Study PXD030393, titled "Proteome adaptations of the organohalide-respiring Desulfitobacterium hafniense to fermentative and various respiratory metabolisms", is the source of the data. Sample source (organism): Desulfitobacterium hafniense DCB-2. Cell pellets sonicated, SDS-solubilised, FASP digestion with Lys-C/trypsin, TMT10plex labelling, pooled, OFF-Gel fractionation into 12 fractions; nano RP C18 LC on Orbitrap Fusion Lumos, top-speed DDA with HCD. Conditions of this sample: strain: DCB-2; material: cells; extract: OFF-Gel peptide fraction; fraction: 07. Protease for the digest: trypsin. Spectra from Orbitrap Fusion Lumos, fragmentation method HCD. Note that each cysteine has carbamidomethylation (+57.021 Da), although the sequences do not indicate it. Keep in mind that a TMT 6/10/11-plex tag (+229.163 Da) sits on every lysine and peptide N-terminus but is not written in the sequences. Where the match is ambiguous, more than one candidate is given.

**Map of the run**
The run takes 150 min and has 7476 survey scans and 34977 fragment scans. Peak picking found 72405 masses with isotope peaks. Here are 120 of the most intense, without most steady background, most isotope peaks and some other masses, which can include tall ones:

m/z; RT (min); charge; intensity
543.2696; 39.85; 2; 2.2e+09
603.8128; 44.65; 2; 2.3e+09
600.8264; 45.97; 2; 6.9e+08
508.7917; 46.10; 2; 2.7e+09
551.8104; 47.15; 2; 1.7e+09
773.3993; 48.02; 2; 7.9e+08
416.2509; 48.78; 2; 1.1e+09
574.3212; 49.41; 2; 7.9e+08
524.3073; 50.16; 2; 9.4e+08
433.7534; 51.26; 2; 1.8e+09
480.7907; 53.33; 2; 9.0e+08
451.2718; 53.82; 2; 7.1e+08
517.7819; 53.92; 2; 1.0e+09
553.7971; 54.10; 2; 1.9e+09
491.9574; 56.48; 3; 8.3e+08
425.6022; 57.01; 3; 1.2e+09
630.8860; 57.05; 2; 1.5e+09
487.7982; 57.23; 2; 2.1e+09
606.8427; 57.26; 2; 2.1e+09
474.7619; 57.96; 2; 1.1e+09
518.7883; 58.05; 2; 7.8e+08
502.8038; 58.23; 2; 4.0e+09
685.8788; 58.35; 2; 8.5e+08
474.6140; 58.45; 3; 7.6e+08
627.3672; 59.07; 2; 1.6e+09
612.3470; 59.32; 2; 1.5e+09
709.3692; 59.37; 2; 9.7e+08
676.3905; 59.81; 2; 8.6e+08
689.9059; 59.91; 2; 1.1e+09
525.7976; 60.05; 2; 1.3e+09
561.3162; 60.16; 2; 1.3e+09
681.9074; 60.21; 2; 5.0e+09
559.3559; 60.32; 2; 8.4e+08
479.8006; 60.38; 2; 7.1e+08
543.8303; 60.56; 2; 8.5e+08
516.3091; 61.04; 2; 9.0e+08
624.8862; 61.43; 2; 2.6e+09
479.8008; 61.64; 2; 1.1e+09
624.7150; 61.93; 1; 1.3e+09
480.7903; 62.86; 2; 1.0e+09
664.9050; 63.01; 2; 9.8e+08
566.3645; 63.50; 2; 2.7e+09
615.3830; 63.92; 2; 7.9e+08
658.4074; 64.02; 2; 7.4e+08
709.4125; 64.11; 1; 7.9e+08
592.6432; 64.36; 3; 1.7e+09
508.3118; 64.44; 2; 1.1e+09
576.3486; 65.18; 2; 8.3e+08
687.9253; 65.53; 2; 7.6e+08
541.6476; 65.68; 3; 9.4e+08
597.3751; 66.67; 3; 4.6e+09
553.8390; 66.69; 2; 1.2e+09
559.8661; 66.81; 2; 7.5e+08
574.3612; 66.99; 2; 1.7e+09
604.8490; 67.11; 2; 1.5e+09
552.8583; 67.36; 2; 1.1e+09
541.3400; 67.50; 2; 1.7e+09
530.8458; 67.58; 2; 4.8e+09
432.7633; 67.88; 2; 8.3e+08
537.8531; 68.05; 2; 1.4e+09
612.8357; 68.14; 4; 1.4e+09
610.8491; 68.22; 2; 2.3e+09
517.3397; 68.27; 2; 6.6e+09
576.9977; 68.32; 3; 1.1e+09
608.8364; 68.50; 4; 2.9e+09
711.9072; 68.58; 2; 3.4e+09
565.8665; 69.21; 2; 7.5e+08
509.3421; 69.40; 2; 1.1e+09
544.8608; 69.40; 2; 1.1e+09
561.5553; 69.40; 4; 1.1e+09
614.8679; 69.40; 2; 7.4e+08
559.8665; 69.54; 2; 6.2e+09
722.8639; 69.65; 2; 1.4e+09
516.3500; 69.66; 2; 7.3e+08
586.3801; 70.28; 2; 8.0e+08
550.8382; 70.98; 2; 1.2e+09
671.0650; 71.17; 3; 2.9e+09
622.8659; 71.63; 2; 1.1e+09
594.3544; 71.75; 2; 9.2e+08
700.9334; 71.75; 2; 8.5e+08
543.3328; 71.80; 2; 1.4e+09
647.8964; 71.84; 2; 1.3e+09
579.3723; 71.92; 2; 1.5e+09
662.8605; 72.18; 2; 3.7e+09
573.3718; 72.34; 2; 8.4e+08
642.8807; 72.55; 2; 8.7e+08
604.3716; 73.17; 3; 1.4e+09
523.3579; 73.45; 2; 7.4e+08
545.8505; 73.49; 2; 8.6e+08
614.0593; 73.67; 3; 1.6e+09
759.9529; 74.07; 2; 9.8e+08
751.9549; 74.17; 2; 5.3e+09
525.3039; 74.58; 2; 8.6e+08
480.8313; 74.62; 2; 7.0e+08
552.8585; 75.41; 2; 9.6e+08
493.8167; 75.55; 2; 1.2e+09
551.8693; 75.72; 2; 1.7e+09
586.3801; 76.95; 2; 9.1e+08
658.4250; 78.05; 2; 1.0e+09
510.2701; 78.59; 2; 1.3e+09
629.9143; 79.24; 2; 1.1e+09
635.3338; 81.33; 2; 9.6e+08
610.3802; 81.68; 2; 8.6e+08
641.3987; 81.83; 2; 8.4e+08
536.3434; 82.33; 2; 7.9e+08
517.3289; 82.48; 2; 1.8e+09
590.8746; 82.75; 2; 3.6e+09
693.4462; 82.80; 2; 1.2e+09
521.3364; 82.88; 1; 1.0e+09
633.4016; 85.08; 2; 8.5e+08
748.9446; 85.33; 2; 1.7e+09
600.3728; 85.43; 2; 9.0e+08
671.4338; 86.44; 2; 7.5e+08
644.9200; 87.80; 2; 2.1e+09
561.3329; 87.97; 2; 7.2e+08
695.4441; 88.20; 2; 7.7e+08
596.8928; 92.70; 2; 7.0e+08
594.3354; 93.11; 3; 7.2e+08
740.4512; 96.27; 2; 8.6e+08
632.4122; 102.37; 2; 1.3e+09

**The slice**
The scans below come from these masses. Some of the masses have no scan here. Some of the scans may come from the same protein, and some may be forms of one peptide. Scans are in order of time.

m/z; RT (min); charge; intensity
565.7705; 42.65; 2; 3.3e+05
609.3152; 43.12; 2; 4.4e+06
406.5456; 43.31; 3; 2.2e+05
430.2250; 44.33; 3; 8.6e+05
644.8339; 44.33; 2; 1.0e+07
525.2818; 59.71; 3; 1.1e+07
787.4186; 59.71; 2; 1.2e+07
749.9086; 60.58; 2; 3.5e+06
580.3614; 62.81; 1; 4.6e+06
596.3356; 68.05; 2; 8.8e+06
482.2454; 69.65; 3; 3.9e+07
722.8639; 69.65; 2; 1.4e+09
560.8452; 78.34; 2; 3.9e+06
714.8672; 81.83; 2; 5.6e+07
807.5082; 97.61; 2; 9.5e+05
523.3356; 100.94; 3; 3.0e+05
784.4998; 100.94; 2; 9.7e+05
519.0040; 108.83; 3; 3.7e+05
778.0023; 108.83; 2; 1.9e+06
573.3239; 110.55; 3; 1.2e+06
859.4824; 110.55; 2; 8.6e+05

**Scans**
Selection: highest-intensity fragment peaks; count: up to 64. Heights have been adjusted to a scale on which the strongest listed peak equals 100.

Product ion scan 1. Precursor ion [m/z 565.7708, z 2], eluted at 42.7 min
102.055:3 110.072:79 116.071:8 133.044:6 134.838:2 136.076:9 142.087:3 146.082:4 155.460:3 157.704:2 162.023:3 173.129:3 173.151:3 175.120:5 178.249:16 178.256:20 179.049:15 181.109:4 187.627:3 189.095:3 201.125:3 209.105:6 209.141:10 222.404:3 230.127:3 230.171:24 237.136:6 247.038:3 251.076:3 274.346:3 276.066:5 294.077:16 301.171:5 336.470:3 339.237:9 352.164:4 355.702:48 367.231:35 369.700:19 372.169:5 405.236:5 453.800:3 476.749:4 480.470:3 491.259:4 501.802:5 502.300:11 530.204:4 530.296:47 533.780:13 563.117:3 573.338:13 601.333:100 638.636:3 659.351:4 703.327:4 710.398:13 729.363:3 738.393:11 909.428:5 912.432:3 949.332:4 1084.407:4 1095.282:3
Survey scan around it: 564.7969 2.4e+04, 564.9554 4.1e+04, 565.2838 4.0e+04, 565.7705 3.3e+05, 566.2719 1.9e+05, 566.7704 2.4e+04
Explained peaks:
* 110.072 = immonium H
* 133.044 = immonium C(cam)
* 136.076 = immonium Y
* 179.049 = y1
* 181.109 = AH-CO internal
* 209.105 = AH internal
* 209.141 = HV-CO internal
* 230.171 = intact tag
* 237.136 = HV internal
* 276.066 = y2-H2O
* 294.077 = y2
* 339.237 = a1
* 352.164 = HVD internal
* 367.231 = b1
* 369.700 = b4^2
* 372.169 = YAH internal
* 476.749 = b6^2
* 502.300 = a2
* 530.204 = y4
* 530.296 = b2
* 573.338 = a3
* 601.333 = b3
* 710.398 = a4
* 738.393 = b4
Matches:
- HYAHVDC, 0.98

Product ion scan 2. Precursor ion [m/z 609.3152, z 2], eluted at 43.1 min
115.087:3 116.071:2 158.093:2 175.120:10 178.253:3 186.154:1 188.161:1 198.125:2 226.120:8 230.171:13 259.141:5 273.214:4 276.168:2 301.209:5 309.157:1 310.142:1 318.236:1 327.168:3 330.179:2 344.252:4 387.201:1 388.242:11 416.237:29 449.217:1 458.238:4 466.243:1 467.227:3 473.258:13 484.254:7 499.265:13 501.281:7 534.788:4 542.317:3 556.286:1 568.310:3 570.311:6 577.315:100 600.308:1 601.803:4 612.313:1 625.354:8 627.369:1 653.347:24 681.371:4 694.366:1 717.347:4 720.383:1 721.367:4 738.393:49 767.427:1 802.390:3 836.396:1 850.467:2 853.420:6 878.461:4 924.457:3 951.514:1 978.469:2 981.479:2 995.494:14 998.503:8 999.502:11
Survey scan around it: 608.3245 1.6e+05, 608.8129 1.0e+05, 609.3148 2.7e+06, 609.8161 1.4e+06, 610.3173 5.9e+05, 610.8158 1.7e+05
Explained peaks:
* 158.093 = y1-NH3
* 175.120 = y1
* 230.171 = intact tag
* 259.141 = y2-NH3
* 273.214 = a1
* 276.168 = y2
* 301.209 = b1
* 309.157 = PQT-H2O internal
* 327.168 = PQT internal
* 387.201 = y3-NH3
* 388.242 = a2
* 416.237 = b2
* 473.258 = b3
* 484.254 = y4-NH3
* 501.281 = y4
* 542.317 = a4
* 570.311 = b4
* 577.315 = precursor-CH4SO^2
* 600.308 = precursor-H2O^2
* 653.347 = b5-CH4SO
* 681.371 = y6-CH4SO
* 717.347 = b5
* 738.393 = y7-CH4SO
* 802.390 = y7
* 853.420 = y8-CH4SO
* 878.461 = b7-CH4SO
* 924.457 = b7-H2O
Matches:
- ADGPM[Oxidation]PQTR, 0.99

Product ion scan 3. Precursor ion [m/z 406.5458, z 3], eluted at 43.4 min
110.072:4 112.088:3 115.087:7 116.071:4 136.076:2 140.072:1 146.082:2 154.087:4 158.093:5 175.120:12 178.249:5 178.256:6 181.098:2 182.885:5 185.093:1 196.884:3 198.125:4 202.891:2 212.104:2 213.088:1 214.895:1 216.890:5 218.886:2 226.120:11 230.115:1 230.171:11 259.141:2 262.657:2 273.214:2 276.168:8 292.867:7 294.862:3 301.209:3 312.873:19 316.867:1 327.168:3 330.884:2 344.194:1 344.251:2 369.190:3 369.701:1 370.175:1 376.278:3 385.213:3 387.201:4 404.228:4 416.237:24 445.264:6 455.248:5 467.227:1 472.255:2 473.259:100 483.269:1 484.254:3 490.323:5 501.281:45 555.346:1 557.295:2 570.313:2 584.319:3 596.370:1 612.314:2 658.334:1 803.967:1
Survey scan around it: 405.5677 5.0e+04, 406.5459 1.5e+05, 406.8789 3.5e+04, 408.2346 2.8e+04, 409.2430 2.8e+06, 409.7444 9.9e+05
The same neutral mass as scan 2, in a different charge state and at about the same time. The peaks in common include that scan's b1, b2, b3, b4, y1, y2 and y4.
Explained peaks:
* 112.088 = immonium R-NH3
* 158.093 = y1-NH3
* 175.120 = y1
* 198.125 = PQ-CO internal
* 212.104 = QT-H2O internal
* 226.120 = PQ internal
* 230.115 = QT internal
* 230.171 = intact tag
* 259.141 = y2-NH3
* 273.214 = a1
* 276.168 = y2
* 301.209 = b1
* 327.168 = PQT internal
* 385.213 = precursor-CH4SO^3
* 387.201 = y3-NH3
* 404.228 = y3
* 416.237 = b2
* 445.264 = a3
* 455.248 = b3-H2O
* 473.259 = b3
* 483.269 = y4-H2O
* 484.254 = y4-NH3
* 501.281 = y4
* 570.313 = b4
* 584.319 = y5-CH4SO
Matches:
- ADGPM[Oxidation]PQTR, 0.98

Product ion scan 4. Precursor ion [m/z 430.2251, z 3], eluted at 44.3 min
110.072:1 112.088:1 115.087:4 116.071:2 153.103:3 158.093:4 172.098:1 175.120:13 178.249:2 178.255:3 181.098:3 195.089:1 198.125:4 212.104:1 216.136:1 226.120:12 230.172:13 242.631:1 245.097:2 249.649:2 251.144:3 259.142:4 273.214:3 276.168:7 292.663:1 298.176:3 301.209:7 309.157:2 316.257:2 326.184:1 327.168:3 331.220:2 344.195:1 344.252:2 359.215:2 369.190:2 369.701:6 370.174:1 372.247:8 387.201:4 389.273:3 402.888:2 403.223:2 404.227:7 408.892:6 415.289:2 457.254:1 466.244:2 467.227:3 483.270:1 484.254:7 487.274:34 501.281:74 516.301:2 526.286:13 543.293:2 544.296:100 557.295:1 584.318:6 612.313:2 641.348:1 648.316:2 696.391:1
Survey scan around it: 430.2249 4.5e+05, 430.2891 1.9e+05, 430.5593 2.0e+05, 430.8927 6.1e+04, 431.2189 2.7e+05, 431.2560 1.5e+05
Compared with scan 2, the neutral mass is about 71.04 Da heavier. The peaks in common include scan 2's b1, y1, y2 and y4. Shifted by that mass: that scan's b2 to 487.274 (b3 here), b3 to 544.296 (b4 here), b4 to 641.348 (b5 here).
Explained peaks:
* 112.088 = immonium R-NH3
* 158.093 = y1-NH3
* 175.120 = y1
* 198.125 = PQ-CO internal
* 226.120 = PQ internal
* 230.172 = intact tag
* 242.631 = y4-NH3^2
* 245.097 = PM[Oxidation] internal
* 251.144 = y4^2
* 259.142 = y2-NH3
* 273.214 = a1
* 276.168 = y2
* 301.209 = b1
* 309.157 = PQT-H2O internal
* 327.168 = PQT internal
* 344.252 = a2
* 372.247 = b2
* 387.201 = y3-NH3
* 404.227 = y3
* 408.892 = precursor-CH4SO^3
* 483.270 = y4-H2O
* 484.254 = y4-NH3
* 487.274 = b3
* 501.281 = y4
* 516.301 = a4
* 526.286 = b4-H2O
* 544.296 = b4
* 584.318 = y5-CH4SO
* 641.348 = b5
* 648.316 = y5
Matches:
- AADGPM[Oxidation]PQTR, 0.99

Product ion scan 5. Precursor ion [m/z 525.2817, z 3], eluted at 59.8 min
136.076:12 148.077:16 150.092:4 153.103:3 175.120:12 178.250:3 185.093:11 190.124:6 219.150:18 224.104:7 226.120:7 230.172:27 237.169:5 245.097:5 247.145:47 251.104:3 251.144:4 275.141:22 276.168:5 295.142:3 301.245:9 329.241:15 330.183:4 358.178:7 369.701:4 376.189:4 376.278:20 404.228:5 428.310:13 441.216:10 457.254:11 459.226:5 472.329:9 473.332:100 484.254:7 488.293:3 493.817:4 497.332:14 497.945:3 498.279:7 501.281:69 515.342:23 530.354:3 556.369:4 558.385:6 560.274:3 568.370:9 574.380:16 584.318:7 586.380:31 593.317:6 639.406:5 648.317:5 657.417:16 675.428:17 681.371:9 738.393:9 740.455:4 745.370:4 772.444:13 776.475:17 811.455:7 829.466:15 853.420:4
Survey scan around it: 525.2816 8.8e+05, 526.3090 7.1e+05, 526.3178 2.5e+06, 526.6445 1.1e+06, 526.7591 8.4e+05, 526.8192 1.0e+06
Compared with scan 4, the neutral mass is about 285.17 Da heavier. Recurring here: scan 4's y1, y2, y3, y4, y4^2 and y5. Shifted by that mass: that scan's b1 to 586.380 (b4 here), b2 to 657.417 (b5 here), b3 to 772.444 (b6 here), b4 to 829.466 (b7 here).
Explained peaks:
* 175.120 = y1
* 230.172 = intact tag
* 251.144 = y4^2
* 276.168 = y2
* 301.245 = a1
* 329.241 = b1
* 404.228 = y3
* 428.310 = b2
* 484.254 = y4-NH3
* 497.332 = b3-H2O
* 501.281 = y4
* 515.342 = b3
* 558.385 = a4
* 568.370 = b4-H2O
* 584.318 = y5-CH4SO
* 586.380 = b4
* 639.406 = b5-H2O
* 648.317 = y5
* 657.417 = b5
* 681.371 = y6-CH4SO
* 738.393 = y7-CH4SO
* 745.370 = y6
* 772.444 = b6
* 811.455 = b7-H2O
* 829.466 = b7
* 853.420 = y8-CH4SO
Matches:
- VVSAADGPM[Oxidation]PQTR, 0.98

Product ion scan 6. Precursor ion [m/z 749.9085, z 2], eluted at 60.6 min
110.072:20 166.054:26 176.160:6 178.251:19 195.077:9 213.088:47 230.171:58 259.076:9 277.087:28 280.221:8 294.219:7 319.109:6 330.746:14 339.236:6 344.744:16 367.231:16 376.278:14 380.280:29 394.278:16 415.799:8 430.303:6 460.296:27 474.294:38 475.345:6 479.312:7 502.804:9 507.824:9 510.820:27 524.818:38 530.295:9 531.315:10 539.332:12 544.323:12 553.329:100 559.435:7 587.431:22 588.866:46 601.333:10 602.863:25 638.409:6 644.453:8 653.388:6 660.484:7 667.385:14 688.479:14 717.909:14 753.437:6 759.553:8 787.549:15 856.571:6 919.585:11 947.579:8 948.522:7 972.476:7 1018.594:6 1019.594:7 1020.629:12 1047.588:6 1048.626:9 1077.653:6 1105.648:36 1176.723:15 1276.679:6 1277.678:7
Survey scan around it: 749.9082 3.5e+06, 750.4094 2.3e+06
Explained peaks:
* 166.054 = y1
* 230.171 = intact tag
* 277.087 = y2-H2O
* 319.109 = CTG internal
* 474.294 = b4^2
* 524.818 = b5^2
* 544.323 = b6-H2O^2
* 553.329 = b6^2
* 559.435 = a1
* 587.431 = b1
* 602.863 = b7^2
* 660.484 = a2
* 667.385 = b8^2
* 688.479 = b2
* 717.909 = precursor-CH4SO^2
* 759.553 = a3
* 787.549 = b3
* 919.585 = a4
* 947.579 = b4
* 1020.629 = a5
* 1048.626 = b5
* 1077.653 = a6
* 1105.648 = b6
Matches:
- KTVCTGVEM[Oxidation], 0.99

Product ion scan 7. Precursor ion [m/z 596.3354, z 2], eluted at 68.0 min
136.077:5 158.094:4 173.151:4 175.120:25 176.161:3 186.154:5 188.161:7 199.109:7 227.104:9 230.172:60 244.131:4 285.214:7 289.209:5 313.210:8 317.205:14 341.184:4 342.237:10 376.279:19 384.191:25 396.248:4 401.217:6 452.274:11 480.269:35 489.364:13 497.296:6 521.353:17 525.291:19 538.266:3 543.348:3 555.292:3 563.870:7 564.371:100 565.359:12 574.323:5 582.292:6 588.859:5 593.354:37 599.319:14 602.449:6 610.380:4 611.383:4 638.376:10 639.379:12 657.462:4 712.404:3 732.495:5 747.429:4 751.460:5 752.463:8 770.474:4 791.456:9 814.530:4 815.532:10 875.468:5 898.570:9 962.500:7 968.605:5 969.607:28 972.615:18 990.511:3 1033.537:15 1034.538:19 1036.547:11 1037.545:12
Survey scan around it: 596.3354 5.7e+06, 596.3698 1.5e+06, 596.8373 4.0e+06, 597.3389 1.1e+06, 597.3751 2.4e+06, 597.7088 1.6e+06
Explained peaks:
* 136.077 = immonium Y
* 158.094 = y1-NH3
* 175.120 = y1
* 230.172 = intact tag
* 289.209 = a1
* 317.205 = b1
* 384.191 = y3-NH3
* 401.217 = y3
* 452.274 = a2
* 480.269 = b2
* 565.359 = a3
* 582.292 = y5-NH3
* 593.354 = b3
* 599.319 = y5
* 712.404 = y6
* 791.456 = b5
* 875.468 = y7
Matches:
- SYIPTPER, 0.98

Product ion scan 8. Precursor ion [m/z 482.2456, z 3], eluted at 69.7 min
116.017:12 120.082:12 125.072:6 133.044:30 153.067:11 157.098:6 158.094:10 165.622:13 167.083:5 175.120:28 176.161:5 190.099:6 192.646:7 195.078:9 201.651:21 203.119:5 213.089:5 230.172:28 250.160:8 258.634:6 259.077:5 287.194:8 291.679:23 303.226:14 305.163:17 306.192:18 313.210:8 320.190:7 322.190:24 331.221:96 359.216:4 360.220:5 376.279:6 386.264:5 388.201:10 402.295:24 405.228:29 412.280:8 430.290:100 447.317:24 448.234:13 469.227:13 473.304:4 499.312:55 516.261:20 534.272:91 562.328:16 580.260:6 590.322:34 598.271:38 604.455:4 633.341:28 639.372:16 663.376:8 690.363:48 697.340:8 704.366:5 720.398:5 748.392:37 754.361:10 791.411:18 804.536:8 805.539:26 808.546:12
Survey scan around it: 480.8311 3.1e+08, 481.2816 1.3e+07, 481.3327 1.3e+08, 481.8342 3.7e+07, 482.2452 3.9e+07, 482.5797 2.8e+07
Explained peaks:
* 120.082 = immonium F
* 133.044 = immonium C(cam)
* 157.098 = GV internal
* 158.094 = y1-NH3
* 175.120 = y1
* 230.172 = intact tag
* 303.226 = a1
* 305.163 = y2-NH3
* 322.190 = y2
* 331.221 = b1
* 402.295 = a2
* 405.228 = y3-CH4SO
* 412.280 = b2-H2O
* 430.290 = b2
* 469.227 = y3
* 534.272 = y4-CH4SO
* 562.328 = a3
* 580.260 = y4-H2O
* 590.322 = b3
* 598.271 = y4
* 633.341 = y5-CH4SO
* 690.363 = y6-CH4SO
* 697.340 = y5
* 720.398 = a5
* 748.392 = b5
* 754.361 = y6
* 791.411 = y7-CH4SO
Matches:
- TVCTGVEM[Oxidation]FR, 0.99

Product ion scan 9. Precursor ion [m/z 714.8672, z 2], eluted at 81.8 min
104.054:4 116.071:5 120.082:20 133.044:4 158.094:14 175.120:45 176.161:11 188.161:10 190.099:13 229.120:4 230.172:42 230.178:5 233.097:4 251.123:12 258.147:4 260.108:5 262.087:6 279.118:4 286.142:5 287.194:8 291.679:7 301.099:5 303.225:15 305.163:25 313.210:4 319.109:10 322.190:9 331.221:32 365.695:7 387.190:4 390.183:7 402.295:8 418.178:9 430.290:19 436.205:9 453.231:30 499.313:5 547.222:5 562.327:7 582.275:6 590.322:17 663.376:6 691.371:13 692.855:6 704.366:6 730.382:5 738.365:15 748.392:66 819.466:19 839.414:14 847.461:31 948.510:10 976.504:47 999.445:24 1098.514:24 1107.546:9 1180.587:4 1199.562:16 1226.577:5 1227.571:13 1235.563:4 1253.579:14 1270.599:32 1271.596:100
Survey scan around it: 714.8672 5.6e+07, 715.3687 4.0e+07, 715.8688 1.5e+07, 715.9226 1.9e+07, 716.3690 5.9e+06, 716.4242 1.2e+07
Against scan 8, the neutral mass is about 16.00 Da lighter. The peaks in common include that scan's b1, b2, b3, b5, y1 and y2. Shifted by that mass: that scan's y3 to 453.231, y4 to 582.275, y6 to 738.365.
Explained peaks:
* 104.054 = immonium M
* 120.082 = immonium F
* 133.044 = immonium C(cam)
* 158.094 = y1-NH3
* 175.120 = y1
* 229.120 = VE internal
* 230.172 = intact tag
* 251.123 = MF-CO internal
* 258.147 = TGV internal
* 260.108 = VC internal
* 262.087 = CT internal
* 279.118 = MF internal
* 286.142 = GVE internal
* 301.099 = CTG-H2O internal
* 303.225 = a1
* 305.163 = y2-NH3
* 319.109 = CTG internal
* 322.190 = y2
* 331.221 = b1
* 387.190 = TGVE internal
* 402.295 = a2
* 418.178 = VCTG internal
* 430.290 = b2
* 436.205 = y3-NH3
* 453.231 = y3
* 562.327 = a3
* 582.275 = y4
* 590.322 = b3
* 663.376 = a4
* 691.371 = b4
* 730.382 = b5-H2O
* 738.365 = y6
* 748.392 = b5
* 819.466 = a6
* 839.414 = y7
* 847.461 = b6
* 948.510 = a7
* 976.504 = b7
* 999.445 = y8
* 1098.514 = y9
* 1107.546 = b8
Matches:
- TVCTGVEMFR, 0.99

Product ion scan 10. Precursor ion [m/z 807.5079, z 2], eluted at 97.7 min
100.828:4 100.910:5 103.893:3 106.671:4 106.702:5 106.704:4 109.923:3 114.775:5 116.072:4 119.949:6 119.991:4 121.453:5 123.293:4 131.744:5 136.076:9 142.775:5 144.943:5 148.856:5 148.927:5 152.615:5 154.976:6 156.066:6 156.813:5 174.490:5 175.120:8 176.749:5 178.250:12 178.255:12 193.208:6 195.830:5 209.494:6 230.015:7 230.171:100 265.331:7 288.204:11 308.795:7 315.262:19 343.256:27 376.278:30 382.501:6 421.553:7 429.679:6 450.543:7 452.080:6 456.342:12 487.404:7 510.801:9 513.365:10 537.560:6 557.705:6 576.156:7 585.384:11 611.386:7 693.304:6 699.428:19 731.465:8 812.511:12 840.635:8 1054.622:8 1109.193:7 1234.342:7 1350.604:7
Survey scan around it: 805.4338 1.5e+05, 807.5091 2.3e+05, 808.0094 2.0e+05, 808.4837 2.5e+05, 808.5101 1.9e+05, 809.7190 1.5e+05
Explained peaks:
* 230.171 = intact tag
* 315.262 = a1
* 343.256 = b1
* 376.278 = y1
* 456.342 = b2
* 585.384 = b3
* 699.428 = b4
* 731.465 = y5
* 812.511 = b5
* 1054.622 = b8
Matches:
- IIENLAGNAIK, 0.95

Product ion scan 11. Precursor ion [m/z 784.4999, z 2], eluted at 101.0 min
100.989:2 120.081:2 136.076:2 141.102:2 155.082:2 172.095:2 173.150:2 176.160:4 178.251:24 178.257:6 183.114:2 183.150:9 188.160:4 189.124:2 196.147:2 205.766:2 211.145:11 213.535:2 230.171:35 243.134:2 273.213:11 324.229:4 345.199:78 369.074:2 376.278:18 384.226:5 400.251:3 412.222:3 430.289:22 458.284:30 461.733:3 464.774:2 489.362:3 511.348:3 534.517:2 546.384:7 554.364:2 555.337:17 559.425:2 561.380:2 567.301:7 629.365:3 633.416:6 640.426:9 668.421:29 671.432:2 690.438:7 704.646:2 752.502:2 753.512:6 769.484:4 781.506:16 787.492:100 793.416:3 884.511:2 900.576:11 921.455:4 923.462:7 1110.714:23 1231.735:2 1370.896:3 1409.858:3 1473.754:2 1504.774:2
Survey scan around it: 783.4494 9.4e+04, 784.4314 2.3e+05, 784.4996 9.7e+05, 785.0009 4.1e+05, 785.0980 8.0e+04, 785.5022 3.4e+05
Explained peaks:
* 155.082 = PG internal
* 183.150 = IP-CO internal
* 211.145 = IP internal
* 230.171 = intact tag
* 324.229 = IPI internal
* 345.199 = b1
* 376.278 = y1
* 412.222 = PGSGL internal
* 430.289 = a2
* 458.284 = b2
* 489.362 = y2
* 546.384 = y3
* 555.337 = b3
* 633.416 = y4
* 640.426 = a4
* 668.421 = b4
* 690.438 = y5
* 753.512 = a5
* 769.484 = y6-H2O
* 781.506 = b5
* 787.492 = y6
* 900.576 = y7
* 1110.714 = y9
Matches:
- DIPIIPGSGLK, 0.99

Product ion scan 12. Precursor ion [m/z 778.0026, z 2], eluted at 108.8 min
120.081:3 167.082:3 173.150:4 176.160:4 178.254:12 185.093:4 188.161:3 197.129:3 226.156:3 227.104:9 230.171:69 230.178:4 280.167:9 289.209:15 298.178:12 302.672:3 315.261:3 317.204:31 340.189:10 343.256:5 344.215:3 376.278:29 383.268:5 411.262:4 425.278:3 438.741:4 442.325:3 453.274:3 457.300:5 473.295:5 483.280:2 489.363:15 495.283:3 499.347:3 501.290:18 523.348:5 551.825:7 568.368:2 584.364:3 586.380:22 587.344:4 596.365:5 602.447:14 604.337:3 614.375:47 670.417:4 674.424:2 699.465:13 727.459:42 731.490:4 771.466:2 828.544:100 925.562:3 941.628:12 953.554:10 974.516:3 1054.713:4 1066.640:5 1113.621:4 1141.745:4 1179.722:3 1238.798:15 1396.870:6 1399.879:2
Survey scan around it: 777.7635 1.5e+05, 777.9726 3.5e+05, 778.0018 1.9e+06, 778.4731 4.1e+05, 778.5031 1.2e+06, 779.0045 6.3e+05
Explained peaks:
* 167.082 = PS-H2O internal
* 185.093 = PS internal
* 227.104 = PE internal
* 230.171 = intact tag
* 280.167 = PSL-H2O internal
* 289.209 = a1
* 298.178 = PSL internal
* 317.204 = b1
* 340.189 = IPE internal
* 376.278 = y1
* 411.262 = PSLI internal
* 453.274 = LIPE internal
* 473.295 = a3
* 483.280 = b3-H2O
* 489.363 = y2
* 501.290 = b3
* 586.380 = a4
* 596.365 = b4-H2O
* 602.447 = y3
* 614.375 = b4
* 699.465 = a5
* 727.459 = b5
* 731.490 = y4
* 828.544 = y5
* 925.562 = a7
* 941.628 = y6
* 953.554 = b7
* 1054.713 = y7
* 1066.640 = b8
* 1141.745 = y8
* 1179.722 = b9
* 1238.798 = y9
Matches:
- SPSLIPEILK, 0.99

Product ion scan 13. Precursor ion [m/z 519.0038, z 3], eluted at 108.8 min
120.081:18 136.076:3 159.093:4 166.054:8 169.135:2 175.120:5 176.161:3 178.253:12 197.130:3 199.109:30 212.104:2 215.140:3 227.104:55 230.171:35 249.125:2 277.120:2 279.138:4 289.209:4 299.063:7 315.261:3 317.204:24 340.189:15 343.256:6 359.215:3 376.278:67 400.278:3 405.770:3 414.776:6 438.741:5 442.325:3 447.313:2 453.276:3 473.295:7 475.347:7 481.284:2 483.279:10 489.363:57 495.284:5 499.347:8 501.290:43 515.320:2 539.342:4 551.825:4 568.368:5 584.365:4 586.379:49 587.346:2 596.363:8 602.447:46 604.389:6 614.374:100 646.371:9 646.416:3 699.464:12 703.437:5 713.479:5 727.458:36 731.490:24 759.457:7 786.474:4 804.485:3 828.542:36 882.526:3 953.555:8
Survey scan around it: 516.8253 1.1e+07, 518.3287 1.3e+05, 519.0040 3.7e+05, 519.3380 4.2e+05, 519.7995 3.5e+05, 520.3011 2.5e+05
Same neutral mass as scan 12, at another charge and at about the same time. The peaks in common include that scan's b4, b5, b7, y1, y2, y3, y4 and y5.
Explained peaks:
* 199.109 = PE-CO internal
* 227.104 = PE internal
* 230.171 = intact tag
* 289.209 = a1
* 317.204 = b1
* 340.189 = IPE internal
* 376.278 = y1
* 405.770 = y5-H2O^2
* 414.776 = y5^2
* 453.276 = LIPE internal
* 473.295 = a3
* 483.279 = b3-H2O
* 489.363 = y2
* 501.290 = b3
* 586.379 = a4
* 596.363 = b4-H2O
* 602.447 = y3
* 614.374 = b4
* 699.464 = a5
* 713.479 = y4-H2O
* 727.458 = b5
* 731.490 = y4
* 828.542 = y5
* 953.555 = b7
Matches:
- SPSLIPEILK, 0.99

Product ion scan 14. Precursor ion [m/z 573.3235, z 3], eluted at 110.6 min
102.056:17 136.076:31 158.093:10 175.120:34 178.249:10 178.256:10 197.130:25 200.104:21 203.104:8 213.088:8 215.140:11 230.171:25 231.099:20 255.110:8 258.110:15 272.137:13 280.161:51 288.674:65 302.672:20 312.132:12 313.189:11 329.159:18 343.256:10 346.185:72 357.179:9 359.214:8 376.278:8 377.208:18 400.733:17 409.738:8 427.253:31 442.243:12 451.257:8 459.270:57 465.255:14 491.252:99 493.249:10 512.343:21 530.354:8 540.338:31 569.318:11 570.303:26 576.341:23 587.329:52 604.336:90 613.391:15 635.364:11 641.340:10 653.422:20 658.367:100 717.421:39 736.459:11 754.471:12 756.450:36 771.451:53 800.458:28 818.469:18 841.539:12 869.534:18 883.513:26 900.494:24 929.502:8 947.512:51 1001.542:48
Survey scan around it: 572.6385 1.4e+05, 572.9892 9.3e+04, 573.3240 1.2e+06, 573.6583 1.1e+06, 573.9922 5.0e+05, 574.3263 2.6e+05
Explained peaks:
* 102.056 = immonium E
* 158.093 = y1-NH3
* 175.120 = y1
* 197.130 = LT-H2O internal
* 200.104 = AQ internal
* 203.104 = TE-CO internal
* 213.088 = TE-H2O internal
* 215.140 = LT internal
* 230.171 = intact tag
* 231.099 = TE internal
* 272.137 = y2-NH3
* 313.189 = LAQ internal
* 329.159 = y3-NH3
* 346.185 = y3
* 377.208 = b1
* 427.253 = b2-CH4SO
* 442.243 = y4-NH3
* 459.270 = y4
* 491.252 = b2
* 540.338 = b3-CH4SO
* 570.303 = y5-NH3
* 576.341 = a3
* 587.329 = y5
* 604.336 = b3
* 641.340 = y6-NH3
* 653.422 = b4-CH4SO
* 658.367 = y6
* 717.421 = b4
* 754.471 = b5-CH4SO
* 771.451 = y7
* 800.458 = b5-H2O
* 818.469 = b5
* 883.513 = b6-CH4SO
* 900.494 = y8
* 929.502 = b6-H2O
* 947.512 = b6
* 1001.542 = y9
Matches:
- M[Oxidation]NILTELAQIGNR, 0.99

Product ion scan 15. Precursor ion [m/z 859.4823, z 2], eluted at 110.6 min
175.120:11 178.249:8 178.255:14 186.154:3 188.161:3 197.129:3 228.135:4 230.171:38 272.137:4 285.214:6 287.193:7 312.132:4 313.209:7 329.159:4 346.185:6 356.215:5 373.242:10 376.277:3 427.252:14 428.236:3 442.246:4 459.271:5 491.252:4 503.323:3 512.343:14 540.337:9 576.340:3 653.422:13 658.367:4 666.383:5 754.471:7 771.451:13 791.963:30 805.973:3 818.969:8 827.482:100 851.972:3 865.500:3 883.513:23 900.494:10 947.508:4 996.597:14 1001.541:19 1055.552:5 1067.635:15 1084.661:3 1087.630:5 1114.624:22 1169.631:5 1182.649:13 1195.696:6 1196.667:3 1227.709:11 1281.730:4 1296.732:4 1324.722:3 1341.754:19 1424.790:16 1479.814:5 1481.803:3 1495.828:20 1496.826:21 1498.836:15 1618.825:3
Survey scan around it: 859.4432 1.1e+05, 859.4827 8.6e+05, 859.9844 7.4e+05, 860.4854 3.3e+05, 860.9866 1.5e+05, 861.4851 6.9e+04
Same neutral mass as scan 14, at another charge and at about the same time. Recurring here: that scan's b6, y1, y3, y4, y6, y7, y8 and y9.
Explained peaks:
* 175.120 = y1
* 230.171 = intact tag
* 272.137 = y2-NH3
* 329.159 = y3-NH3
* 346.185 = y3
* 427.252 = b2-CH4SO
* 442.246 = y4-NH3
* 459.271 = y4
* 491.252 = b2
* 540.337 = b3-CH4SO
* 576.340 = a3
* 653.422 = b4-CH4SO
* 658.367 = y6
* 754.471 = b5-CH4SO
* 771.451 = y7
* 827.482 = precursor-CH4SO^2
* 883.513 = b6-CH4SO
* 900.494 = y8
* 947.508 = b6
* 996.597 = b7-CH4SO
* 1001.541 = y9
* 1067.635 = b8-CH4SO
* 1114.624 = y10
* 1195.696 = b9-CH4SO
* 1227.709 = y11
* 1324.722 = y12-NH3
* 1341.754 = y12
Matches:
- M[Oxidation]NILTELAQIGNR, 0.99

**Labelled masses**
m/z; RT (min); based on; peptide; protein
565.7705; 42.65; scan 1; HYAHVDC; tuf
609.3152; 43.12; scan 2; ADGPM[Oxidation]PQTR; tuf
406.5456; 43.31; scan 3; ADGPM[Oxidation]PQTR; tuf
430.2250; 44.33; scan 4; AADGPM[Oxidation]PQTR; tuf
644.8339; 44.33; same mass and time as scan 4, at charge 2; AADGPM[Oxidation]PQTR; tuf
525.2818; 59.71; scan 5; VVSAADGPM[Oxidation]PQTR; tuf
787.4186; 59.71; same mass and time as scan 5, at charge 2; VVSAADGPM[Oxidation]PQTR; tuf
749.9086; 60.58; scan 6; KTVCTGVEM[Oxidation]; tuf
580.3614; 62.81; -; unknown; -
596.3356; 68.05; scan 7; SYIPTPER; tuf
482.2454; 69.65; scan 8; TVCTGVEM[Oxidation]FR; tuf
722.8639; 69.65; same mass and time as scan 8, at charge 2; TVCTGVEM[Oxidation]FR; tuf
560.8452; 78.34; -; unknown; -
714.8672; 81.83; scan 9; TVCTGVEMFR; tuf
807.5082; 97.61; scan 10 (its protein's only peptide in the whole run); IIENLAGNAIK; histidine kinase (B8G0T5) (rests on one peptide)
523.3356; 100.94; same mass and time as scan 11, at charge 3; DIPIIPGSGLK; tuf
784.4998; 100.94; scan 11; DIPIIPGSGLK; tuf
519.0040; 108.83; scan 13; SPSLIPEILK; Cystathionine gamma-synthase (B8G2C1)
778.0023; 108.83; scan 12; SPSLIPEILK; Cystathionine gamma-synthase (B8G2C1)
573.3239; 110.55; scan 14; M[Oxidation]NILTELAQIGNR; Cystathionine gamma-synthase (B8G2C1)
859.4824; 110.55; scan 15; M[Oxidation]NILTELAQIGNR; Cystathionine gamma-synthase (B8G2C1)

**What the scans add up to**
- Scans 1, 2, 3, 4, 5, 6, 7, 8, 9 and 11: 8 peptides of Elongation factor Tu (tuf, B8G1W4). These scans cover residues 76-82, 105-117, 167-177, 203-210 and 259-269 of its 400 residues.
- Scans 12, 13, 14 and 15: 2 peptides of Cystathionine gamma-synthase (Dhaf_1383, B8G2C1). These scans cover residues 1-13 and 302-311 of its 376 residues.